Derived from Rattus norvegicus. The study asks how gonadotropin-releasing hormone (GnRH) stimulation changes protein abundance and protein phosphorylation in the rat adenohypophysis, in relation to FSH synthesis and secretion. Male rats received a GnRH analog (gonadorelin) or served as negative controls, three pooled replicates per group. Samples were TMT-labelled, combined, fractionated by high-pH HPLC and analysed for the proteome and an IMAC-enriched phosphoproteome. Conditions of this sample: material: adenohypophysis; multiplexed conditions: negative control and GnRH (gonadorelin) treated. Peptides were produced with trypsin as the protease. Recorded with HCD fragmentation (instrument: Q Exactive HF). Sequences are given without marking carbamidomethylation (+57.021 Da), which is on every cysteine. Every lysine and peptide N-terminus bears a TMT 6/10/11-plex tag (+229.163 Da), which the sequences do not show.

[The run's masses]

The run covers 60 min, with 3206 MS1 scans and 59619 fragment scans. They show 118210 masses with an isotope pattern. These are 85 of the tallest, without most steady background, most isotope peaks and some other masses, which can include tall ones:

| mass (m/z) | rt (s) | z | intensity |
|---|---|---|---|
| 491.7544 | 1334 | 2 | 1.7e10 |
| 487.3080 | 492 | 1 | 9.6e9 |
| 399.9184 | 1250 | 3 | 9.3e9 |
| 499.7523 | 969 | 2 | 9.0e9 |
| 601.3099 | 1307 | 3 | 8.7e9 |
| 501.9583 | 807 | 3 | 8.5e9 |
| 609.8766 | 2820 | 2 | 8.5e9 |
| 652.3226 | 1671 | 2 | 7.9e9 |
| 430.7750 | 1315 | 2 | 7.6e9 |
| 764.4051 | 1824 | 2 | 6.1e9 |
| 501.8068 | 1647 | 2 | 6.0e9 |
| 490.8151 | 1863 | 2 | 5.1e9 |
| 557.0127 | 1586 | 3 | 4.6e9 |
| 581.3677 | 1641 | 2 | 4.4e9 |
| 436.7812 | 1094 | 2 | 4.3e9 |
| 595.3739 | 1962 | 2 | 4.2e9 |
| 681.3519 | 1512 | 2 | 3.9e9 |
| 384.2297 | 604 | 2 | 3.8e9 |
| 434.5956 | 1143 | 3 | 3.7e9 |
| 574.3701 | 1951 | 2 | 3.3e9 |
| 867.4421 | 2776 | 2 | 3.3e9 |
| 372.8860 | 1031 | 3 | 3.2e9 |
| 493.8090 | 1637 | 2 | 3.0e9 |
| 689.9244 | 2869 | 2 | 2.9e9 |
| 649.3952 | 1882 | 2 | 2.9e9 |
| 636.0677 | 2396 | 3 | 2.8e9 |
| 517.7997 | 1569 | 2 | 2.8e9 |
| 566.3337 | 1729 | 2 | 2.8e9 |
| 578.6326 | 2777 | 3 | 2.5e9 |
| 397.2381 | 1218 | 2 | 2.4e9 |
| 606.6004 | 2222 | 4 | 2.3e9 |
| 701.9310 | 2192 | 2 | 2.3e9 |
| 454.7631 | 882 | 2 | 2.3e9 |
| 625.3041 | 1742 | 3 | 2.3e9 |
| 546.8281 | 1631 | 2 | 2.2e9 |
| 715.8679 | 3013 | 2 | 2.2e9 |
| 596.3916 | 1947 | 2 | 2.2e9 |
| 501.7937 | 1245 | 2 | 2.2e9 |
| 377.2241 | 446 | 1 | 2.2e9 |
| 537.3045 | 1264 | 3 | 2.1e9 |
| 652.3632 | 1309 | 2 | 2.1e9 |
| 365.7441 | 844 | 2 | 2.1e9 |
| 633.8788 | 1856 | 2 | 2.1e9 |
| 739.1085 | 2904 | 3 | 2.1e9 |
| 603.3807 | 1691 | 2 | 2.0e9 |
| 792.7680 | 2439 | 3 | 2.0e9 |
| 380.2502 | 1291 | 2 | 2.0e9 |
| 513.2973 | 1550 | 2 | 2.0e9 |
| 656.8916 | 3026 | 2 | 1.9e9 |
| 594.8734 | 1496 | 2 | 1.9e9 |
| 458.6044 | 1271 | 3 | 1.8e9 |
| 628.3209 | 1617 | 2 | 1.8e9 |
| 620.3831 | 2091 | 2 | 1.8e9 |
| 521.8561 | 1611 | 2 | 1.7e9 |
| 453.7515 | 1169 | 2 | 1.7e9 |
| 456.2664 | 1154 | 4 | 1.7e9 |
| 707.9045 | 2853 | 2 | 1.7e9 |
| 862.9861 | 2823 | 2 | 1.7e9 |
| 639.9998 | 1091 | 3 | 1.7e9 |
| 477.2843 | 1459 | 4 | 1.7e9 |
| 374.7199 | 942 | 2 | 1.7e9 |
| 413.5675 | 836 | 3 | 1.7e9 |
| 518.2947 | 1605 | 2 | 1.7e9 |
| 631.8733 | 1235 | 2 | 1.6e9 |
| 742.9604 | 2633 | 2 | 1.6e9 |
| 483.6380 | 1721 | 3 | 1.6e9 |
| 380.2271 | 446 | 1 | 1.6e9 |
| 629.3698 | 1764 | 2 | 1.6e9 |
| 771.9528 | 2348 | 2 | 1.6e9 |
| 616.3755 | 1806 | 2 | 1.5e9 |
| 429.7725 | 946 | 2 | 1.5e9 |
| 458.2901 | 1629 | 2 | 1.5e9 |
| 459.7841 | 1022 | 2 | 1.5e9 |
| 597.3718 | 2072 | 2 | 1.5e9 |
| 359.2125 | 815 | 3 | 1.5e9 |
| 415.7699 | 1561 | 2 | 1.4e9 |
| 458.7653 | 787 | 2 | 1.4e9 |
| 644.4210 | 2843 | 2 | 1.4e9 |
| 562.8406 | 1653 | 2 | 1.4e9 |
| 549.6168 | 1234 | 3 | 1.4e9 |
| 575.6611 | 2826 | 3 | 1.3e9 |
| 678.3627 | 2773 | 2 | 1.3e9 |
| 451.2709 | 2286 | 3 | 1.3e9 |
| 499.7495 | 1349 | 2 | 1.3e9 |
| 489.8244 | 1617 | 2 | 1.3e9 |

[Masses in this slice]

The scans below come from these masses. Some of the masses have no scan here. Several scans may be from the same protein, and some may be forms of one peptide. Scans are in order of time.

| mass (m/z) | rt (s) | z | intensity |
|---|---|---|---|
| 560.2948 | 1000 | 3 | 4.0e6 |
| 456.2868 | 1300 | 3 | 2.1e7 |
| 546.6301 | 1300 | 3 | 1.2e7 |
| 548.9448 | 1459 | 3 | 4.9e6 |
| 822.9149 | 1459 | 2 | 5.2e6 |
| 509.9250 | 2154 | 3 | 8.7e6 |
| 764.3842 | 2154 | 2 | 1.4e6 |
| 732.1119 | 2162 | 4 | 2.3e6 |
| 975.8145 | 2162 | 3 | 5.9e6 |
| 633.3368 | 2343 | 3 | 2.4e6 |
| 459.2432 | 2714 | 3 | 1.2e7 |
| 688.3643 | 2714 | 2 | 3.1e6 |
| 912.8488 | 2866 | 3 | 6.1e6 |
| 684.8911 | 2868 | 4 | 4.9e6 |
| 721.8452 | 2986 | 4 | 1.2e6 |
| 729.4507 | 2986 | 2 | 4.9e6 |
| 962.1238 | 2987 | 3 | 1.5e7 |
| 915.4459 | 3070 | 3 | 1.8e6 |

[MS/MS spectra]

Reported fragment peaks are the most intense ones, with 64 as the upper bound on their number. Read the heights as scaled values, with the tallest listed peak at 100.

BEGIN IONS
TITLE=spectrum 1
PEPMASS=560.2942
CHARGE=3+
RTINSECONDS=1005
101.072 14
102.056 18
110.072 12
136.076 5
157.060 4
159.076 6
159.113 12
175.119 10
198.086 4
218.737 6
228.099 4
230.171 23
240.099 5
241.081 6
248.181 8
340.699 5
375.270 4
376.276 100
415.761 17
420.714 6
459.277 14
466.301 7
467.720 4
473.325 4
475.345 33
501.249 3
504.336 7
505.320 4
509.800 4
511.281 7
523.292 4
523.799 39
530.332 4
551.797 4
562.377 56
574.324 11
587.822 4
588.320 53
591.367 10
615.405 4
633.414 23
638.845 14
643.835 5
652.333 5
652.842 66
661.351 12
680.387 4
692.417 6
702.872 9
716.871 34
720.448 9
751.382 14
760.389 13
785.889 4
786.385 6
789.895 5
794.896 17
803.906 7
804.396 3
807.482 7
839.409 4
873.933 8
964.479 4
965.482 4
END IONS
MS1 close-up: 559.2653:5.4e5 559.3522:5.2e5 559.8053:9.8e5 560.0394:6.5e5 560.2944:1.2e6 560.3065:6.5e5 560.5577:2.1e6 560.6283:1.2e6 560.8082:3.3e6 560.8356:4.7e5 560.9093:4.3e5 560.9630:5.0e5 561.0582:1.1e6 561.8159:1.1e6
Leading candidate: VHVDCM(+15.99)TSQK - confident, 99%
Protein: Multifunctional protein CAD (Cad, A0A8I5ZMM2)
Peak assignments: imm(Q) at 101.07; imm(H) at 110.07; intact tag at 230.17; b4 2+ at 340.70; y1 at 376.28; b5 2+ at 420.71; b2 at 466.30; y2 at 504.34; y3 at 591.37; b4 at 680.39; y4 at 692.42
Probable co-eluting peptide: NEKSEEEQSSASVK/4 at m/z 560.56, with y2 at 475.35; y3 at 562.38; y4 at 633.41; y5 at 720.45; y6 at 807.48

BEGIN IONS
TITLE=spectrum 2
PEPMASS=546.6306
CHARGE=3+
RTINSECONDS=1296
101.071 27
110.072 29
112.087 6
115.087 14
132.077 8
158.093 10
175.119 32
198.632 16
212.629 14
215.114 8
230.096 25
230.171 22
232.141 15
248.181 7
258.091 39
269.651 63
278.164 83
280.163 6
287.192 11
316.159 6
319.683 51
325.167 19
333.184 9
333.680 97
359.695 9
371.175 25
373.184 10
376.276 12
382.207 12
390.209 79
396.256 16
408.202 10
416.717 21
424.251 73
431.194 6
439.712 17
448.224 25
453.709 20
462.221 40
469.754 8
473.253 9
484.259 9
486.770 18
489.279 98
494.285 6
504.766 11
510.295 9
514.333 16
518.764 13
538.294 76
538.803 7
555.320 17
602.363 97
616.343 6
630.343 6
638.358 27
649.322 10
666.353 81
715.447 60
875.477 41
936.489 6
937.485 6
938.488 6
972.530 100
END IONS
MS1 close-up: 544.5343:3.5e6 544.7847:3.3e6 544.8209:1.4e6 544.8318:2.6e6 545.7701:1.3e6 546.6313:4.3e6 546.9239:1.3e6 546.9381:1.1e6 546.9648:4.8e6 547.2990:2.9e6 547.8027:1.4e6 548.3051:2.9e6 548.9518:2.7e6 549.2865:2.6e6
Leading candidate: GHNQPCLLVGTGR - confident, 99%
Protein: Multifunctional protein CAD (Cad, A0A8I5ZMM2)
Peak assignments: imm(Q) at 101.07; imm(H) at 110.07; imm(R-NH3) at 112.09; y1-NH3 at 158.09; y1 at 175.12; b2 2+ at 212.63; y2-NH3 at 215.11; internal PC-CO at 230.10; intact tag at 230.17; y2 at 232.14; internal PC at 258.09; b3 2+ at 269.65; b1 at 287.19; y3-NH3 at 316.16; b4-NH3 2+ at 325.17; b4 2+ at 333.68; internal PCL at 371.18; y4-NH3 at 373.18; b5 2+ at 382.21; y4 at 390.21; a2 at 396.26; b2 at 424.25; b6-NH3 2+ at 453.71; b6 2+ at 462.22; internal PCLL at 484.26; y9 2+ at 486.77; y5 at 489.28; a3 at 510.30; b7 2+ at 518.76; b3 at 538.29; y6 at 602.36; a4 at 638.36; b4-NH3 at 649.32; b4 at 666.35; y7 at 715.45; y8 at 875.48; y9 at 972.53

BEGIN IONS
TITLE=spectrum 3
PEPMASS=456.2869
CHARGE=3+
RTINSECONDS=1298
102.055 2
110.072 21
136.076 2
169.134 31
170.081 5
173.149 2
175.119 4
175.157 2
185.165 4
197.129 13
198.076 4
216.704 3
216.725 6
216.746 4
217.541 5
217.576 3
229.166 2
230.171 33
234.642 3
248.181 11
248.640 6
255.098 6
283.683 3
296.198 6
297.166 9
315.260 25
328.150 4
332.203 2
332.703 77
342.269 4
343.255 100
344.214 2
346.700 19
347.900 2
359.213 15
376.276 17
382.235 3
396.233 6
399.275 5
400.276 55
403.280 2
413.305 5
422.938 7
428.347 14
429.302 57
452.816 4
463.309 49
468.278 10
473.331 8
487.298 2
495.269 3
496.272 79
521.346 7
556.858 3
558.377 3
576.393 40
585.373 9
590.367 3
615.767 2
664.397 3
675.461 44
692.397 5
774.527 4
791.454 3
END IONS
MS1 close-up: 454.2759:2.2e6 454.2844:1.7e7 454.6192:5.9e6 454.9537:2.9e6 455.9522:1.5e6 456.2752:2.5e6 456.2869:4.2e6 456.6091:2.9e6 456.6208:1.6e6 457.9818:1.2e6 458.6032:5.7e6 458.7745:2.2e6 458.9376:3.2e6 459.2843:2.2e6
Leading candidate: EHPVVISK - confident, 99%
Protein: Multifunctional protein CAD (Cad, A0A8I5ZMM2)
Peak assignments: imm(E) at 102.06; imm(H) at 110.07; intact tag at 230.17; b2 2+ at 248.64; internal PVV at 296.20; b3 2+ at 297.17; b4 2+ at 346.70; b1 at 359.21; y1 at 376.28; b5 2+ at 396.23; y2 at 463.31; a2 at 468.28; b2 at 496.27; y3-H2O at 558.38; y3 at 576.39; a4 at 664.40; y4 at 675.46; b4 at 692.40; y5 at 774.53; b5 at 791.45

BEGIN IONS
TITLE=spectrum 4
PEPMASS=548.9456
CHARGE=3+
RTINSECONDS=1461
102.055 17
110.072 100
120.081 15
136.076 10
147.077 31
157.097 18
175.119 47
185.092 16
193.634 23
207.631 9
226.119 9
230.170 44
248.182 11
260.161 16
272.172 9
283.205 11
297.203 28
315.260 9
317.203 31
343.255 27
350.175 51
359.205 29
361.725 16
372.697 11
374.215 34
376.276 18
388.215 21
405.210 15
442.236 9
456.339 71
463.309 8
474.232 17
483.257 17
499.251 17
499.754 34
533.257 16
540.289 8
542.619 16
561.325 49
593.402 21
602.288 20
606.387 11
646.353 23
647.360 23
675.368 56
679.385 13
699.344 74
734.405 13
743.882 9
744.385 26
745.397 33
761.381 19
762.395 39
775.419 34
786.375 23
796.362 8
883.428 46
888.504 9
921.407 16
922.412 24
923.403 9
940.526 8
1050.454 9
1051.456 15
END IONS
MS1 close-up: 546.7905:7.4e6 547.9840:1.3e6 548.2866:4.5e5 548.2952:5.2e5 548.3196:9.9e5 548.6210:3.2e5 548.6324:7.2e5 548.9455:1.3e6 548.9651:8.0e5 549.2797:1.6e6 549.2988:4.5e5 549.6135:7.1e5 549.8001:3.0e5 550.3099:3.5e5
Leading candidate: SPFNSPSPQDSPR - confident, 99%
Protein: Nuclear factor 1 (Nfic, A0A8I5Y8C6)
Peak assignments: imm(F) at 120.08; y1 at 175.12; intact tag at 230.17; y2 at 272.17; b1 at 317.20; y6 2+ at 350.18; y3 at 359.21; y4 at 474.23; b3 at 561.33; y5 at 602.29; b4 at 675.37; y6 at 699.34; a5 at 734.41; b5-H2O at 744.39; b5 at 762.40; y7 at 786.38; y8 at 883.43

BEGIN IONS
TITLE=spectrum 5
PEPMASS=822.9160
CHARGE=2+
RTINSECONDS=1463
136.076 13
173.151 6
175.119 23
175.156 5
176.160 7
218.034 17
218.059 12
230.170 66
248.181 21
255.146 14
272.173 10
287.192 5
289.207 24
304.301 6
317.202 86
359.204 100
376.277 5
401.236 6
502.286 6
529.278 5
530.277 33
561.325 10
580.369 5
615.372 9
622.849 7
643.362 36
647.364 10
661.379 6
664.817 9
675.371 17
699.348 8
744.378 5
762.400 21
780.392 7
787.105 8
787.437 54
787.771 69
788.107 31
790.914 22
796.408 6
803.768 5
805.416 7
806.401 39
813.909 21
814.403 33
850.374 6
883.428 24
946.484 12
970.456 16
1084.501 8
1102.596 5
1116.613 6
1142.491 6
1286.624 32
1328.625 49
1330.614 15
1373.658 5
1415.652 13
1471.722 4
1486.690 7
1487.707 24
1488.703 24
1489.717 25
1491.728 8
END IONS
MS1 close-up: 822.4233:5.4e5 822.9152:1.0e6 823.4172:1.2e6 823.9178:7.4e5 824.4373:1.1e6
The same neutral mass as scan 4, in a different charge state and at about the same time. The peaks in common include that scan's b3, b4, b5, y1, y2, y3, y6 and y8.
Leading candidate: SPFNSPSPQDSPR - confident, 99%
Protein: Nuclear factor 1 (Nfic, A0A8I5Y8C6)
Peak assignments: y1 at 175.12; intact tag at 230.17; y2-NH3 at 255.15; y2 at 272.17; a1 at 289.21; b1 at 317.20; y3 at 359.20; b3 at 561.33; y12 2+ at 664.82; b4 at 675.37; y6 at 699.35; b5 at 762.40; precursor-H2O 2+ at 813.91; precursor-NH3 2+ at 814.40; y8 at 883.43; b7 at 946.48; y9 at 970.46; y10 at 1084.50; b10 at 1286.62; y12 at 1328.63; b11 at 1373.66

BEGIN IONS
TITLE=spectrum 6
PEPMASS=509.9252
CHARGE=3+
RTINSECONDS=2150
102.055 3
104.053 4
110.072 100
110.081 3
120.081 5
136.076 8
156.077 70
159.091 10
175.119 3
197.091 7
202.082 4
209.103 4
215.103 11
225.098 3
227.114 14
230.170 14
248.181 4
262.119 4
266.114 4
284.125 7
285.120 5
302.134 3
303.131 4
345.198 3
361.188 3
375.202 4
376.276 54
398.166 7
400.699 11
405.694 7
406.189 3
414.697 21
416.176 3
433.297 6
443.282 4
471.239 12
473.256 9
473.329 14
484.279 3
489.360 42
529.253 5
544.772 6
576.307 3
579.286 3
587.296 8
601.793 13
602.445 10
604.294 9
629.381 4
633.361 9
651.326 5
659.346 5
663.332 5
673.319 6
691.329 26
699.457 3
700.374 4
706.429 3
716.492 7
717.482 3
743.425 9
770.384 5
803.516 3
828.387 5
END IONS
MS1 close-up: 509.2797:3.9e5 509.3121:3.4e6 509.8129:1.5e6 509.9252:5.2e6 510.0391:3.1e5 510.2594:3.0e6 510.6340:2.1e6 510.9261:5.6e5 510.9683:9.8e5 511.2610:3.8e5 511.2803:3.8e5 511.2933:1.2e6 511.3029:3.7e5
Leading candidate: DQMSHLFNVAH - confident, 99%
Protein: Multifunctional protein CAD (Cad, A0A8I5ZMM2)
Peak assignments: imm(M) at 104.05; imm(H) at 110.07; imm(F) at 120.08; y1 at 156.08; y2-H2O at 209.10; internal SH at 225.10; y2 at 227.11; intact tag at 230.17; internal FN at 262.12; b1 at 345.20; internal FNV at 361.19; internal LFN at 375.20; b5-H2O 2+ at 405.69; b5-NH3 2+ at 406.19; b5 2+ at 414.70; b6 2+ at 471.24; b2 at 473.26; b7 2+ at 544.77; a3 at 576.31; y5 at 587.30; b8 2+ at 601.79; b3 at 604.29; b9 2+ at 651.33; a4 at 663.33; b4-H2O at 673.32; b4 at 691.33; y6 at 700.37; b5 at 828.39

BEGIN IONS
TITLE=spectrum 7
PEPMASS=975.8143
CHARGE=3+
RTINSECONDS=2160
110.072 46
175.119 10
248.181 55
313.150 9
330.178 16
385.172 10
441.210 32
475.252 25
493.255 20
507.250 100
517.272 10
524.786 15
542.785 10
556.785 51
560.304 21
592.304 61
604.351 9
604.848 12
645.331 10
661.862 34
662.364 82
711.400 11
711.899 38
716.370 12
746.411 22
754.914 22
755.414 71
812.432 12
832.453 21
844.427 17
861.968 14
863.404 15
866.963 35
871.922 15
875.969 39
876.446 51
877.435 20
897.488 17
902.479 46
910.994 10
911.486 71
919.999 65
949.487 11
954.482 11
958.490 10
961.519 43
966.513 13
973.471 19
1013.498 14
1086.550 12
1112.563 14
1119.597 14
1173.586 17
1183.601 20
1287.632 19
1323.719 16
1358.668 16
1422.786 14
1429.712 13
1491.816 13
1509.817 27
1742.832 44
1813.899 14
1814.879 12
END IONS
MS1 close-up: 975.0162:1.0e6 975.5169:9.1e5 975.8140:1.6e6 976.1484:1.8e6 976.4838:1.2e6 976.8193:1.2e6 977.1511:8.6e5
Leading candidate: M(+15.99)AEIGEHVAPSEAANSLEQAQAAAER - confident, 99%
Protein: Multifunctional protein CAD (Cad, A0A8I5ZMM2)
Peak assignments: imm(H) at 110.07; y1 at 175.12; internal APSE at 385.17; b7 2+ at 507.25; y5 at 517.27; b8 2+ at 556.79; b9 2+ at 592.30; y6 at 645.33; y7 at 716.37; b6-CH4SO at 812.43; y8 at 844.43; y17-NH3 2+ at 863.40; y17 2+ at 871.92; precursor-CH4SO 3+ at 954.48; y9 at 973.47; b7 at 1013.50; y10 at 1086.55; b8 at 1112.56; b9-CH4SO at 1119.60; y11 at 1173.59; b9 at 1183.60; y12 at 1287.63; y13 at 1358.67; y14 at 1429.71; y17 at 1742.83

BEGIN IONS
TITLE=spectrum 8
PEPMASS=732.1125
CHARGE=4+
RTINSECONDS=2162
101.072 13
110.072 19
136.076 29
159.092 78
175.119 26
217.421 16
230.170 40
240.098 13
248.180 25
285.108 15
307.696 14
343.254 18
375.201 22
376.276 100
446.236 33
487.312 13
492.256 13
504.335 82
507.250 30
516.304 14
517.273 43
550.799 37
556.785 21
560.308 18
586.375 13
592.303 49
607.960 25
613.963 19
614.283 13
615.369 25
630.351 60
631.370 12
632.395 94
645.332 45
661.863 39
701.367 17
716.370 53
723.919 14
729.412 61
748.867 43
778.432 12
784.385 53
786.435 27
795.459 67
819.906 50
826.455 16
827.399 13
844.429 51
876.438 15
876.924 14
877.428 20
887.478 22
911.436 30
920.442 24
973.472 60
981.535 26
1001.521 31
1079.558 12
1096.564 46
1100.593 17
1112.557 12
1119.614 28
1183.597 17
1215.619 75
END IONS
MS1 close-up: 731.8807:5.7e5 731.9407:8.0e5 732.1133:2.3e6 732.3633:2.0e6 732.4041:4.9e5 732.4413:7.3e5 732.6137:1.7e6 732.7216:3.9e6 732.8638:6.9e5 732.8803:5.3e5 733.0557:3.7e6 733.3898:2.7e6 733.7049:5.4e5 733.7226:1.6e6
Same neutral mass as scan 7, in a different charge state and at about the same time. The peaks in common include that scan's b9, b9 2+, y1, y5, y6, y7, y8 and y9.
Leading candidate: M(+15.99)AEIGEHVAPSEAANSLEQAQAAAER - confident, 99%
Protein: Multifunctional protein CAD (Cad, A0A8I5ZMM2)
Peak assignments: imm(Q) at 101.07; imm(H) at 110.07; y1 at 175.12; intact tag at 230.17; y3 at 375.20; y4 at 446.24; b7 2+ at 507.25; y5 at 517.27; b8 2+ at 556.79; b9 2+ at 592.30; y6 at 645.33; y7 at 716.37; b12 2+ at 748.87; b13 2+ at 784.39; b14 2+ at 819.91; y8-NH3 at 827.40; y8 at 844.43; b6 at 876.44; b15 2+ at 876.92; b15 2+ M+1 at 877.43; b16-H2O 2+ at 911.44; b16 2+ at 920.44; y9 at 973.47; b8 at 1112.56; b9 at 1183.60
Probable co-eluting peptide: ASQNVGTNVDWYQQK/3 at m/z 732.72, with y1 at 376.28; y2 at 504.34; y3 at 632.40; b5 at 729.41; b6 at 786.44; y4 at 795.46; b7 at 887.48; y5 at 981.54; b8 at 1001.52; y6 at 1096.56; b9 at 1100.59; b10 at 1215.62

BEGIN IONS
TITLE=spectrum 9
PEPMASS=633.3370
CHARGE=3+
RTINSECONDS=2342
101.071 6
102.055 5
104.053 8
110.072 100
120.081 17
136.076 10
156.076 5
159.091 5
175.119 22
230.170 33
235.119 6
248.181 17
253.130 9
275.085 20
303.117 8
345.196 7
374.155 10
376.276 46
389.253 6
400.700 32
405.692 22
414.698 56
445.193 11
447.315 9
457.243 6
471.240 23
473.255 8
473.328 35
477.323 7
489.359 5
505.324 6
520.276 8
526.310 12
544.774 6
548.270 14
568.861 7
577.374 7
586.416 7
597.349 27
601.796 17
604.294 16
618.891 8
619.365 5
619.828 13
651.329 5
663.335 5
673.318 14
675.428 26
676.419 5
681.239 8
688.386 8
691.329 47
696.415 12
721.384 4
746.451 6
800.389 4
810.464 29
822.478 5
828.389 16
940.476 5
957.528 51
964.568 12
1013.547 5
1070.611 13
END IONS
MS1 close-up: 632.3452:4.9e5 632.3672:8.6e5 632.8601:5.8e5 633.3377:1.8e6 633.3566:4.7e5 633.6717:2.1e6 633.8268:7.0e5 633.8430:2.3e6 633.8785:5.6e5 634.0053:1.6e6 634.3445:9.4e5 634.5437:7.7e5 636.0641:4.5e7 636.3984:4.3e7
Relative to scan 6, the neutral mass is about 370.24 Da heavier. Recurring here: scan 6's b3, b4, b5, b5 2+, b6 2+, b7 2+, b8 2+ and b9 2+. Shifted by that mass: scan 6's y1 to 526.31 (y4 here), y2 to 597.35 (y5 here), y5 to 957.53 (y8 here), y6 to 1070.61 (y9 here).
Leading candidate: DQMSHLFNVAHTLR - confident, 99%
Protein: Multifunctional protein CAD (Cad, A0A8I5ZMM2)
Peak assignments: imm(Q) at 101.07; imm(M) at 104.05; imm(H) at 110.07; imm(F) at 120.08; y1 at 175.12; intact tag at 230.17; b1 at 345.20; y3 at 389.25; b5-H2O 2+ at 405.69; b5 2+ at 414.70; b6 2+ at 471.24; b2 at 473.26; y4 at 526.31; b7 2+ at 544.77; y5 at 597.35; b8 2+ at 601.80; b3 at 604.29; b9 2+ at 651.33; a4 at 663.34; b4-H2O at 673.32; b4 at 691.33; y6 at 696.42; a5 at 800.39; y7 at 810.46; b5 at 828.39; y8 at 957.53; y9 at 1070.61

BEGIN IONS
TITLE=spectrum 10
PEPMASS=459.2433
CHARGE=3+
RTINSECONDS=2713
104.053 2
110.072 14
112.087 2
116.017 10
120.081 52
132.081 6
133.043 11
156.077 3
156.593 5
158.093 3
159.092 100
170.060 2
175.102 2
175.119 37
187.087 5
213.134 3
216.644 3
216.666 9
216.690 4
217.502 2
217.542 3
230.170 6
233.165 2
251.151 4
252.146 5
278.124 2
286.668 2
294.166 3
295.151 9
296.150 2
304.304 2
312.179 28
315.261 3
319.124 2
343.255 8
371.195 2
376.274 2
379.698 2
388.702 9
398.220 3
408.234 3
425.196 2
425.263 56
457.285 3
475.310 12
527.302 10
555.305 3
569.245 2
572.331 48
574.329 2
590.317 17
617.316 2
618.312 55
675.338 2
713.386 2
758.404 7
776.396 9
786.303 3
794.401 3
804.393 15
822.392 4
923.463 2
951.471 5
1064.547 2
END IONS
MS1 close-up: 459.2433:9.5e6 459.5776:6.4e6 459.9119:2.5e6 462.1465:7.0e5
Leading candidate: IDCWFLHR - confident, 99%
Protein: Multifunctional protein CAD (Cad, A0A8I5ZMM2)
Peak assignments: imm(H) at 110.07; imm(R-NH3) at 112.09; imm(F) at 120.08; imm(C(cam)) at 133.04; y2 2+ at 156.59; y1-NH3 at 158.09; imm(W) at 159.09; y1 at 175.12; y3 2+ at 213.13; intact tag at 230.17; internal LH at 251.15; y4 2+ at 286.67; y2-H2O at 294.17; y2-NH3 at 295.15; y2 at 312.18; a1 at 315.26; b1 at 343.26; y5-NH3 2+ at 371.20; internal FLH at 398.22; y3-NH3 at 408.23; y3 at 425.26; y4-NH3 at 555.31; y4 at 572.33; a3 at 590.32; b3 at 618.31; y5 at 758.40; a4 at 776.40; b4 at 804.39; b6 at 1064.55

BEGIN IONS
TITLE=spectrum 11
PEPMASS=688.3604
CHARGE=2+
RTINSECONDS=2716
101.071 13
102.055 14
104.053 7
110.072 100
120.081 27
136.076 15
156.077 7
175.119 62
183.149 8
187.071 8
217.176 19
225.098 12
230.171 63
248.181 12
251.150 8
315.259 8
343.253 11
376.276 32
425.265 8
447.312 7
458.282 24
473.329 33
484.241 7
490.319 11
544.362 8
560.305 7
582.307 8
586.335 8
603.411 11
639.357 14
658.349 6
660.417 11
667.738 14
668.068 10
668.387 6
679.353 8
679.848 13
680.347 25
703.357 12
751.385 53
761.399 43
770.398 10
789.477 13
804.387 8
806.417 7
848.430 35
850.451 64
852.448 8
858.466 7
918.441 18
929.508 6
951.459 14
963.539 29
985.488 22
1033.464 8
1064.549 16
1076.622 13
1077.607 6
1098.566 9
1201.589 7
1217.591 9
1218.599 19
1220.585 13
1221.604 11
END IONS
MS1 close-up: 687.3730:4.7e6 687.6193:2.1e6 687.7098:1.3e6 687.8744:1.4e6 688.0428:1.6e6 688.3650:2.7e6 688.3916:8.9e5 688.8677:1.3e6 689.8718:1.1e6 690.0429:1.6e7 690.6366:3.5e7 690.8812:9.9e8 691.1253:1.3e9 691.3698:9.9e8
Same neutral mass as scan 10, in a different charge state and at about the same time. The peaks in common include scan 10's b1, b4, b6, y1 and y3.
Leading candidate: IDCWFLHR - confident, 98%
Protein: Multifunctional protein CAD (Cad, A0A8I5ZMM2)
Peak assignments: imm(H) at 110.07; imm(F) at 120.08; y1 at 175.12; intact tag at 230.17; a1 at 315.26; b1 at 343.25; y3 at 425.27; b2 at 458.28; precursor-H2O 2+ at 679.35; precursor-NH3 2+ at 679.85; b4 at 804.39; y6 at 918.44; b5 at 951.46; y7 at 1033.46; b6 at 1064.55; b7 at 1201.59

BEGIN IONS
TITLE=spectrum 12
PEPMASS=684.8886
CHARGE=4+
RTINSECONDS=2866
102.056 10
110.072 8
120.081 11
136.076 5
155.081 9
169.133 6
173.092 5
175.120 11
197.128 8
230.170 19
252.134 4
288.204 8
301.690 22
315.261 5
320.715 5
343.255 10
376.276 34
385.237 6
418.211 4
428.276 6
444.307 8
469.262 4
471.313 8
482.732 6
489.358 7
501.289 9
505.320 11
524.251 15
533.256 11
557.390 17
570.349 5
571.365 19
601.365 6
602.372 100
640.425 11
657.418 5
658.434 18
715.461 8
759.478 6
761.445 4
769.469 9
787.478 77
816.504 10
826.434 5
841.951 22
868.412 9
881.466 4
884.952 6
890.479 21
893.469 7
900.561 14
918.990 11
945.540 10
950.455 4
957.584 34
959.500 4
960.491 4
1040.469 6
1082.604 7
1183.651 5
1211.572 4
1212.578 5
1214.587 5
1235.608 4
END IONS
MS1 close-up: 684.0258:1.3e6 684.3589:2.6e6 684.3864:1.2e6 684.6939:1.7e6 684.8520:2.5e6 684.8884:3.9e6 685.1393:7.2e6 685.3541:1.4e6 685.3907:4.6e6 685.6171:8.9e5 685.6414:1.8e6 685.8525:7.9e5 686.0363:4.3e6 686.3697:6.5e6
Leading candidate: ITLTEIGPPVMTATHETIPEK - confident, 99%
Protein: Reticulon-1 (Rtn1, Q64548)
Peak assignments: imm(E) at 102.06; imm(H) at 110.07; internal GP at 155.08; internal PV-CO at 169.13; internal TA at 173.09; internal PV at 197.13; intact tag at 230.17; internal GPP at 252.13; y3 2+ at 301.69; a1 at 315.26; b1 at 343.26; y1 at 376.28; b2 at 444.31; y2 at 505.32; b3 at 557.39; y3 at 602.37; b4-H2O at 640.43; b4 at 658.43; y4 at 715.46; a5 at 759.48; b5-H2O at 769.47; b5 at 787.48; y5 at 816.50; y13 2+ at 841.95; y14 2+ at 890.48; b6 at 900.56; y15 2+ at 918.99; y6 at 945.54; b7 at 957.58; y7 at 1082.60; y8 at 1183.65

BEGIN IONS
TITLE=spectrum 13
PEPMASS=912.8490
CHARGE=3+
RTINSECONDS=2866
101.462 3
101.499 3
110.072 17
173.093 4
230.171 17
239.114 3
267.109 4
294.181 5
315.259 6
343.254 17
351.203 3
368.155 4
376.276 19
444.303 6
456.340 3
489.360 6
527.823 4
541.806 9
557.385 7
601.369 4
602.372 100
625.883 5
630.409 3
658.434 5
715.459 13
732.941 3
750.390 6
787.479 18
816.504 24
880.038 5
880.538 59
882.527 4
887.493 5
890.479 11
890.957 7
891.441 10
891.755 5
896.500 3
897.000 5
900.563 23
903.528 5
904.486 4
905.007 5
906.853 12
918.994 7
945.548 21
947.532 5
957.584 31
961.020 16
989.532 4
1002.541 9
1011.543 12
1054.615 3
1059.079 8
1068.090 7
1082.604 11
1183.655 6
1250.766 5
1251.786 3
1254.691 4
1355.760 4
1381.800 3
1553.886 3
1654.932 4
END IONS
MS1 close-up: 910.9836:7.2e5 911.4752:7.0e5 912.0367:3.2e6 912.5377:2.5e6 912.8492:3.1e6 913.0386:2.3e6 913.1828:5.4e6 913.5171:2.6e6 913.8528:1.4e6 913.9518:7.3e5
The same neutral mass as scan 12, at another charge and at about the same time. Recurring here: that scan's y3, y4, y5, y6, y7, y8, y14 2+ and y15 2+.
Leading candidate: ITLTEIGPPVMTATHETIPEK - confident, 99%
Protein: Reticulon-1 (Rtn1, Q64548)
Peak assignments: imm(H) at 110.07; internal TA at 173.09; intact tag at 230.17; internal TH at 239.11; internal HE at 267.11; internal PPV at 294.18; a1 at 315.26; b1 at 343.25; internal GPPV at 351.20; internal THE at 368.16; y1 at 376.28; b2 at 444.30; y7 2+ at 541.81; b3 at 557.39; y3 at 602.37; b4 at 658.43; y4 at 715.46; b5 at 787.48; y5 at 816.50; b15-H2O 2+ at 887.49; y14 2+ at 890.48; b15 2+ at 896.50; b15 2+ M+1 at 897.00; b6 at 900.56; precursor-H2O 3+ at 906.85; y15 2+ at 918.99; y6 at 945.55; b7 at 957.58; b16 2+ at 961.02; b17-H2O 2+ at 1002.54; b17 2+ at 1011.54; b18-H2O 2+ at 1059.08; b18 2+ at 1068.09; y7 at 1082.60; y8 at 1183.66; b10 at 1250.77; y9 at 1254.69; b11 at 1381.80; b13 at 1553.89; b14 at 1654.93

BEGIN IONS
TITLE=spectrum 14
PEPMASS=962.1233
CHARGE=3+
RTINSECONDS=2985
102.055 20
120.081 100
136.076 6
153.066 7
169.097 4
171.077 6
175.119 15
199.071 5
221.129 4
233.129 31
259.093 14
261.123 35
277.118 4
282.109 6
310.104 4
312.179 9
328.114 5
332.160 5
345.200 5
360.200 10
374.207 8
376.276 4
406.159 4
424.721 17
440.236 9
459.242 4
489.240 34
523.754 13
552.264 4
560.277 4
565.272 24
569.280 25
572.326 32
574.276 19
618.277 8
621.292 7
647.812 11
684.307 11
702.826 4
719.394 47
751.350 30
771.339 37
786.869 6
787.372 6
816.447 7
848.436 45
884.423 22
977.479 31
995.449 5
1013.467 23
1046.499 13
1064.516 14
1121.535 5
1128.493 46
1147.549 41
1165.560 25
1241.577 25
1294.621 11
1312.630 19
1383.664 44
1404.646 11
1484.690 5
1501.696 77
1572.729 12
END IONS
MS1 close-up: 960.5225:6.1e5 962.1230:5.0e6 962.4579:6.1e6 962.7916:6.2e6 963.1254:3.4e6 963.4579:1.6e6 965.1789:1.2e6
Leading candidate: DNLFEESTFAPYIDELSDEQHR - confident, 99%
Protein: Reticulon-1 (Rtn1, Q64548)
Peak assignments: imm(E) at 102.06; imm(F) at 120.08; imm(Y) at 136.08; internal AP at 169.10; y1 at 175.12; internal PY-CO at 233.13; internal EE at 259.09; internal PY at 261.12; internal FE at 277.12; y2 at 312.18; internal APY at 332.16; b1 at 345.20; internal PYI at 374.21; internal FEE at 406.16; y3 at 440.24; b2 at 459.24; y4 at 569.28; b3 at 572.33; internal PYIDE at 618.28; y10 2+ at 621.29; y5 at 684.31; y11 2+ at 702.83; b4 at 719.39; y12 2+ at 751.35; y6 at 771.34; y13 2+ at 786.87; y13 2+ M+1 at 787.37; b5 at 848.44; y7 at 884.42; b6 at 977.48; y8-H2O at 995.45; y8 at 1013.47; b7-H2O at 1046.50; b7 at 1064.52; y9 at 1128.49; b8-H2O at 1147.55; b8 at 1165.56; y10 at 1241.58; b9-H2O at 1294.62; b9 at 1312.63; b10 at 1383.66; y11 at 1404.65; y12 at 1501.70; y13 at 1572.73

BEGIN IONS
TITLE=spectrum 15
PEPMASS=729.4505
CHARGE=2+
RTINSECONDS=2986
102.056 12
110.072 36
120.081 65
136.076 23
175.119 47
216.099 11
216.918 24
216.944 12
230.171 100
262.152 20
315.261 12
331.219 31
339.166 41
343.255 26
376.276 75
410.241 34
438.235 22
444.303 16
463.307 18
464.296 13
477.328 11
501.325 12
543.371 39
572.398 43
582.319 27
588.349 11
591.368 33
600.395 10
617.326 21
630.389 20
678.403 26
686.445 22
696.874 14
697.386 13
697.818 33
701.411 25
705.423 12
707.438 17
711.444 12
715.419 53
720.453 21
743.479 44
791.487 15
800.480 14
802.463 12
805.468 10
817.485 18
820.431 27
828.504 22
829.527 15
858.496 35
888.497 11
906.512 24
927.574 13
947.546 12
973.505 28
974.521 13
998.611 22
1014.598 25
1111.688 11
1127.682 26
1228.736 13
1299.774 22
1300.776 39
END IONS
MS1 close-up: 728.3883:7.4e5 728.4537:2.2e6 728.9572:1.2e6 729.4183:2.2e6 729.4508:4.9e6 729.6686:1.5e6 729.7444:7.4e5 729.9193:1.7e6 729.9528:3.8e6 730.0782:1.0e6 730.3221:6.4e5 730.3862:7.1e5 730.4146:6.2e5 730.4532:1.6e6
Leading candidate: TLGVDLVALATR - confident, 99%
Protein: Multifunctional protein CAD (Cad, A0A8I5ZMM2)
Peak assignments: y1 at 175.12; intact tag at 230.17; b1 at 331.22; b2 at 444.30; b3 at 501.33; a4 at 572.40; b4 at 600.40; y6 at 630.39; b5 at 715.42; y7 at 743.48; b6 at 828.50; b7 at 927.57; b8 at 998.61; y10 at 1014.60; b9 at 1111.69; y11 at 1127.68

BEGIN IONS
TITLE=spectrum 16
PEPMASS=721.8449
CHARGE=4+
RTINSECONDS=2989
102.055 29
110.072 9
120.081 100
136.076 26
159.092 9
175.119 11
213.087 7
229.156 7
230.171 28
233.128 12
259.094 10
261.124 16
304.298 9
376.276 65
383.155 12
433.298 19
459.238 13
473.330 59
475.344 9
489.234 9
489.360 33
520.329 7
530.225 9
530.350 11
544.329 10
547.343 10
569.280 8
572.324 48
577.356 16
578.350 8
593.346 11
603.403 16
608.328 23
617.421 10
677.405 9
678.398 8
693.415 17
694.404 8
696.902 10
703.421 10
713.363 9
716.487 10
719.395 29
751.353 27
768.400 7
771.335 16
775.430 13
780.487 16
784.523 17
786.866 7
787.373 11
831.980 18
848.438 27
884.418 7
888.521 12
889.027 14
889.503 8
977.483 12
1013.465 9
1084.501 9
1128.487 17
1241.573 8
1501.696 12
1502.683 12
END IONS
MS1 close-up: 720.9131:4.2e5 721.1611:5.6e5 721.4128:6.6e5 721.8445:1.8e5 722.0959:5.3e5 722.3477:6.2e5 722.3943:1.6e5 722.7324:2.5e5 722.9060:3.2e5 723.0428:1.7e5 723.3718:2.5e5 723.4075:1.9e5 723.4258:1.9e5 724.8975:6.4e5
Same neutral mass as scan 14, in a different charge state and at about the same time. Shared peaks include that scan's y6, y7, y8, y9, y10, y12, y12 2+ and y13 2+.
Leading candidate: DNLFEESTFAPYIDELSDEQHR - confident, 99%
Protein: Reticulon-1 (Rtn1, Q64548)
Peak assignments: imm(E) at 102.06; imm(H) at 110.07; imm(F) at 120.08; imm(Y) at 136.08; y1 at 175.12; intact tag at 230.17; b2 at 459.24; internal PYID at 489.23; a3 at 544.33; y4 at 569.28; b3 at 572.32; b4 at 719.40; y12 2+ at 751.35; y6 at 771.34; y13 2+ at 786.87; y13 2+ M+1 at 787.37; b5 at 848.44; y7 at 884.42; b6 at 977.48; y8 at 1013.47; y9 at 1128.49; y10 at 1241.57; y12 at 1501.70

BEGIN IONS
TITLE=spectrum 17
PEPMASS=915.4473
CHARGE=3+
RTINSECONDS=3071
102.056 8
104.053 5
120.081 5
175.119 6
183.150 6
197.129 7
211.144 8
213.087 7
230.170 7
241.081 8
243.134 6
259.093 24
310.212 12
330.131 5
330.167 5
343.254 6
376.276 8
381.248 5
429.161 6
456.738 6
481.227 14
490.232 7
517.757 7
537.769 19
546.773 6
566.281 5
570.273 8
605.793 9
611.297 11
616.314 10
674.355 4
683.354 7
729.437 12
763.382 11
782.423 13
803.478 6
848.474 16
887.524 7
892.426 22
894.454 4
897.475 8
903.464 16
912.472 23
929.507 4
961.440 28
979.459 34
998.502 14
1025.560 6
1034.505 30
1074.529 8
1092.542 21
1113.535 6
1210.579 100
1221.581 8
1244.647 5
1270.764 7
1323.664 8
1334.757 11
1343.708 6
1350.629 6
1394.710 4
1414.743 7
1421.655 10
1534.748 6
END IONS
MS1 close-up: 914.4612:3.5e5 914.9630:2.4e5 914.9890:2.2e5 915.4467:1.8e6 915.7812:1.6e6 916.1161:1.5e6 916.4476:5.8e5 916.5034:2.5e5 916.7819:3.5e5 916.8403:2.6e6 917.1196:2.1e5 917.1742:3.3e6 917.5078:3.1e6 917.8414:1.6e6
Leading candidate: QEEFESIEEALPDTDVLYMTR - confident, 99%
Protein: Multifunctional protein CAD (Cad, A0A8I5ZMM2)
Peak assignments: imm(E) at 102.06; imm(M) at 104.05; imm(F) at 120.08; y1 at 175.12; internal LP-CO at 183.15; internal LP at 211.14; internal PD at 213.09; intact tag at 230.17; internal EE-H2O at 241.08; internal IE at 243.13; internal EE at 259.09; internal EEA at 330.13; internal ESI at 330.17; internal PDTD at 429.16; y4 at 570.27; y10 2+ at 605.79; b3 at 616.31; y5 at 683.35; b4 at 763.38; y6 at 782.42; b5 at 892.43; b6-H2O at 961.44; b6 at 979.46; y8 at 998.50; b7-H2O at 1074.53; b7 at 1092.54; y9 at 1113.54; y10 at 1210.58; b8 at 1221.58; y11 at 1323.66; b9 at 1350.63; y12 at 1394.71; b10 at 1421.66; b11 at 1534.75

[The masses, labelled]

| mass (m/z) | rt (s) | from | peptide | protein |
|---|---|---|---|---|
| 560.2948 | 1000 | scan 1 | VHVDCM(+15.99)TSQK | Cad |
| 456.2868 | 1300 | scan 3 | EHPVVISK | Cad |
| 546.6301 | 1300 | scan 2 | GHNQPCLLVGTGR | Cad |
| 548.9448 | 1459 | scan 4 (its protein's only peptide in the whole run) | SPFNSPSPQDSPR | Nfic (rests on one peptide) |
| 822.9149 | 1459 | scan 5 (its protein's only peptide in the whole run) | SPFNSPSPQDSPR | Nfic (rests on one peptide) |
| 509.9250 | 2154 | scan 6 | DQMSHLFNVAH | Cad |
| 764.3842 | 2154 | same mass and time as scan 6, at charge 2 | DQMSHLFNVAH | Cad |
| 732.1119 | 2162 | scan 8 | M(+15.99)AEIGEHVAPSEAANSLEQAQAAAER | Cad |
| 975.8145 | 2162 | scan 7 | M(+15.99)AEIGEHVAPSEAANSLEQAQAAAER | Cad |
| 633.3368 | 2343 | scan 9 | DQMSHLFNVAHTLR | Cad |
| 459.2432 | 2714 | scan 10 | IDCWFLHR | Cad |
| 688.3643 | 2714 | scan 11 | IDCWFLHR | Cad |
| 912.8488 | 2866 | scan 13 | ITLTEIGPPVMTATHETIPEK | Rtn1 |
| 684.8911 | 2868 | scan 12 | ITLTEIGPPVMTATHETIPEK | Rtn1 |
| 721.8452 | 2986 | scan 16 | DNLFEESTFAPYIDELSDEQHR | Rtn1 |
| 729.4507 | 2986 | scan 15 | TLGVDLVALATR | Cad |
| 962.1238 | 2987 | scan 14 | DNLFEESTFAPYIDELSDEQHR | Rtn1 |
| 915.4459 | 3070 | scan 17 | QEEFESIEEALPDTDVLYMTR | Cad |

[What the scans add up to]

- Scans 1, 2, 3, 6, 7, 8, 9, 10, 11, 15 and 17: 9 peptides of Multifunctional protein CAD (Cad, A0A8I5ZMM2). These scans cover residues 354-366, 601-626, 911-918, 1199-1206, 1308-1319, 1530-1539, 2031-2044 and 2222-2242 of its 2321 residues.
- Scans 12, 13, 14 and 16: 2 peptides of Reticulon-1 (Rtn1, Q64548). These scans cover residues 250-271 and 281-301 of its 777 residues.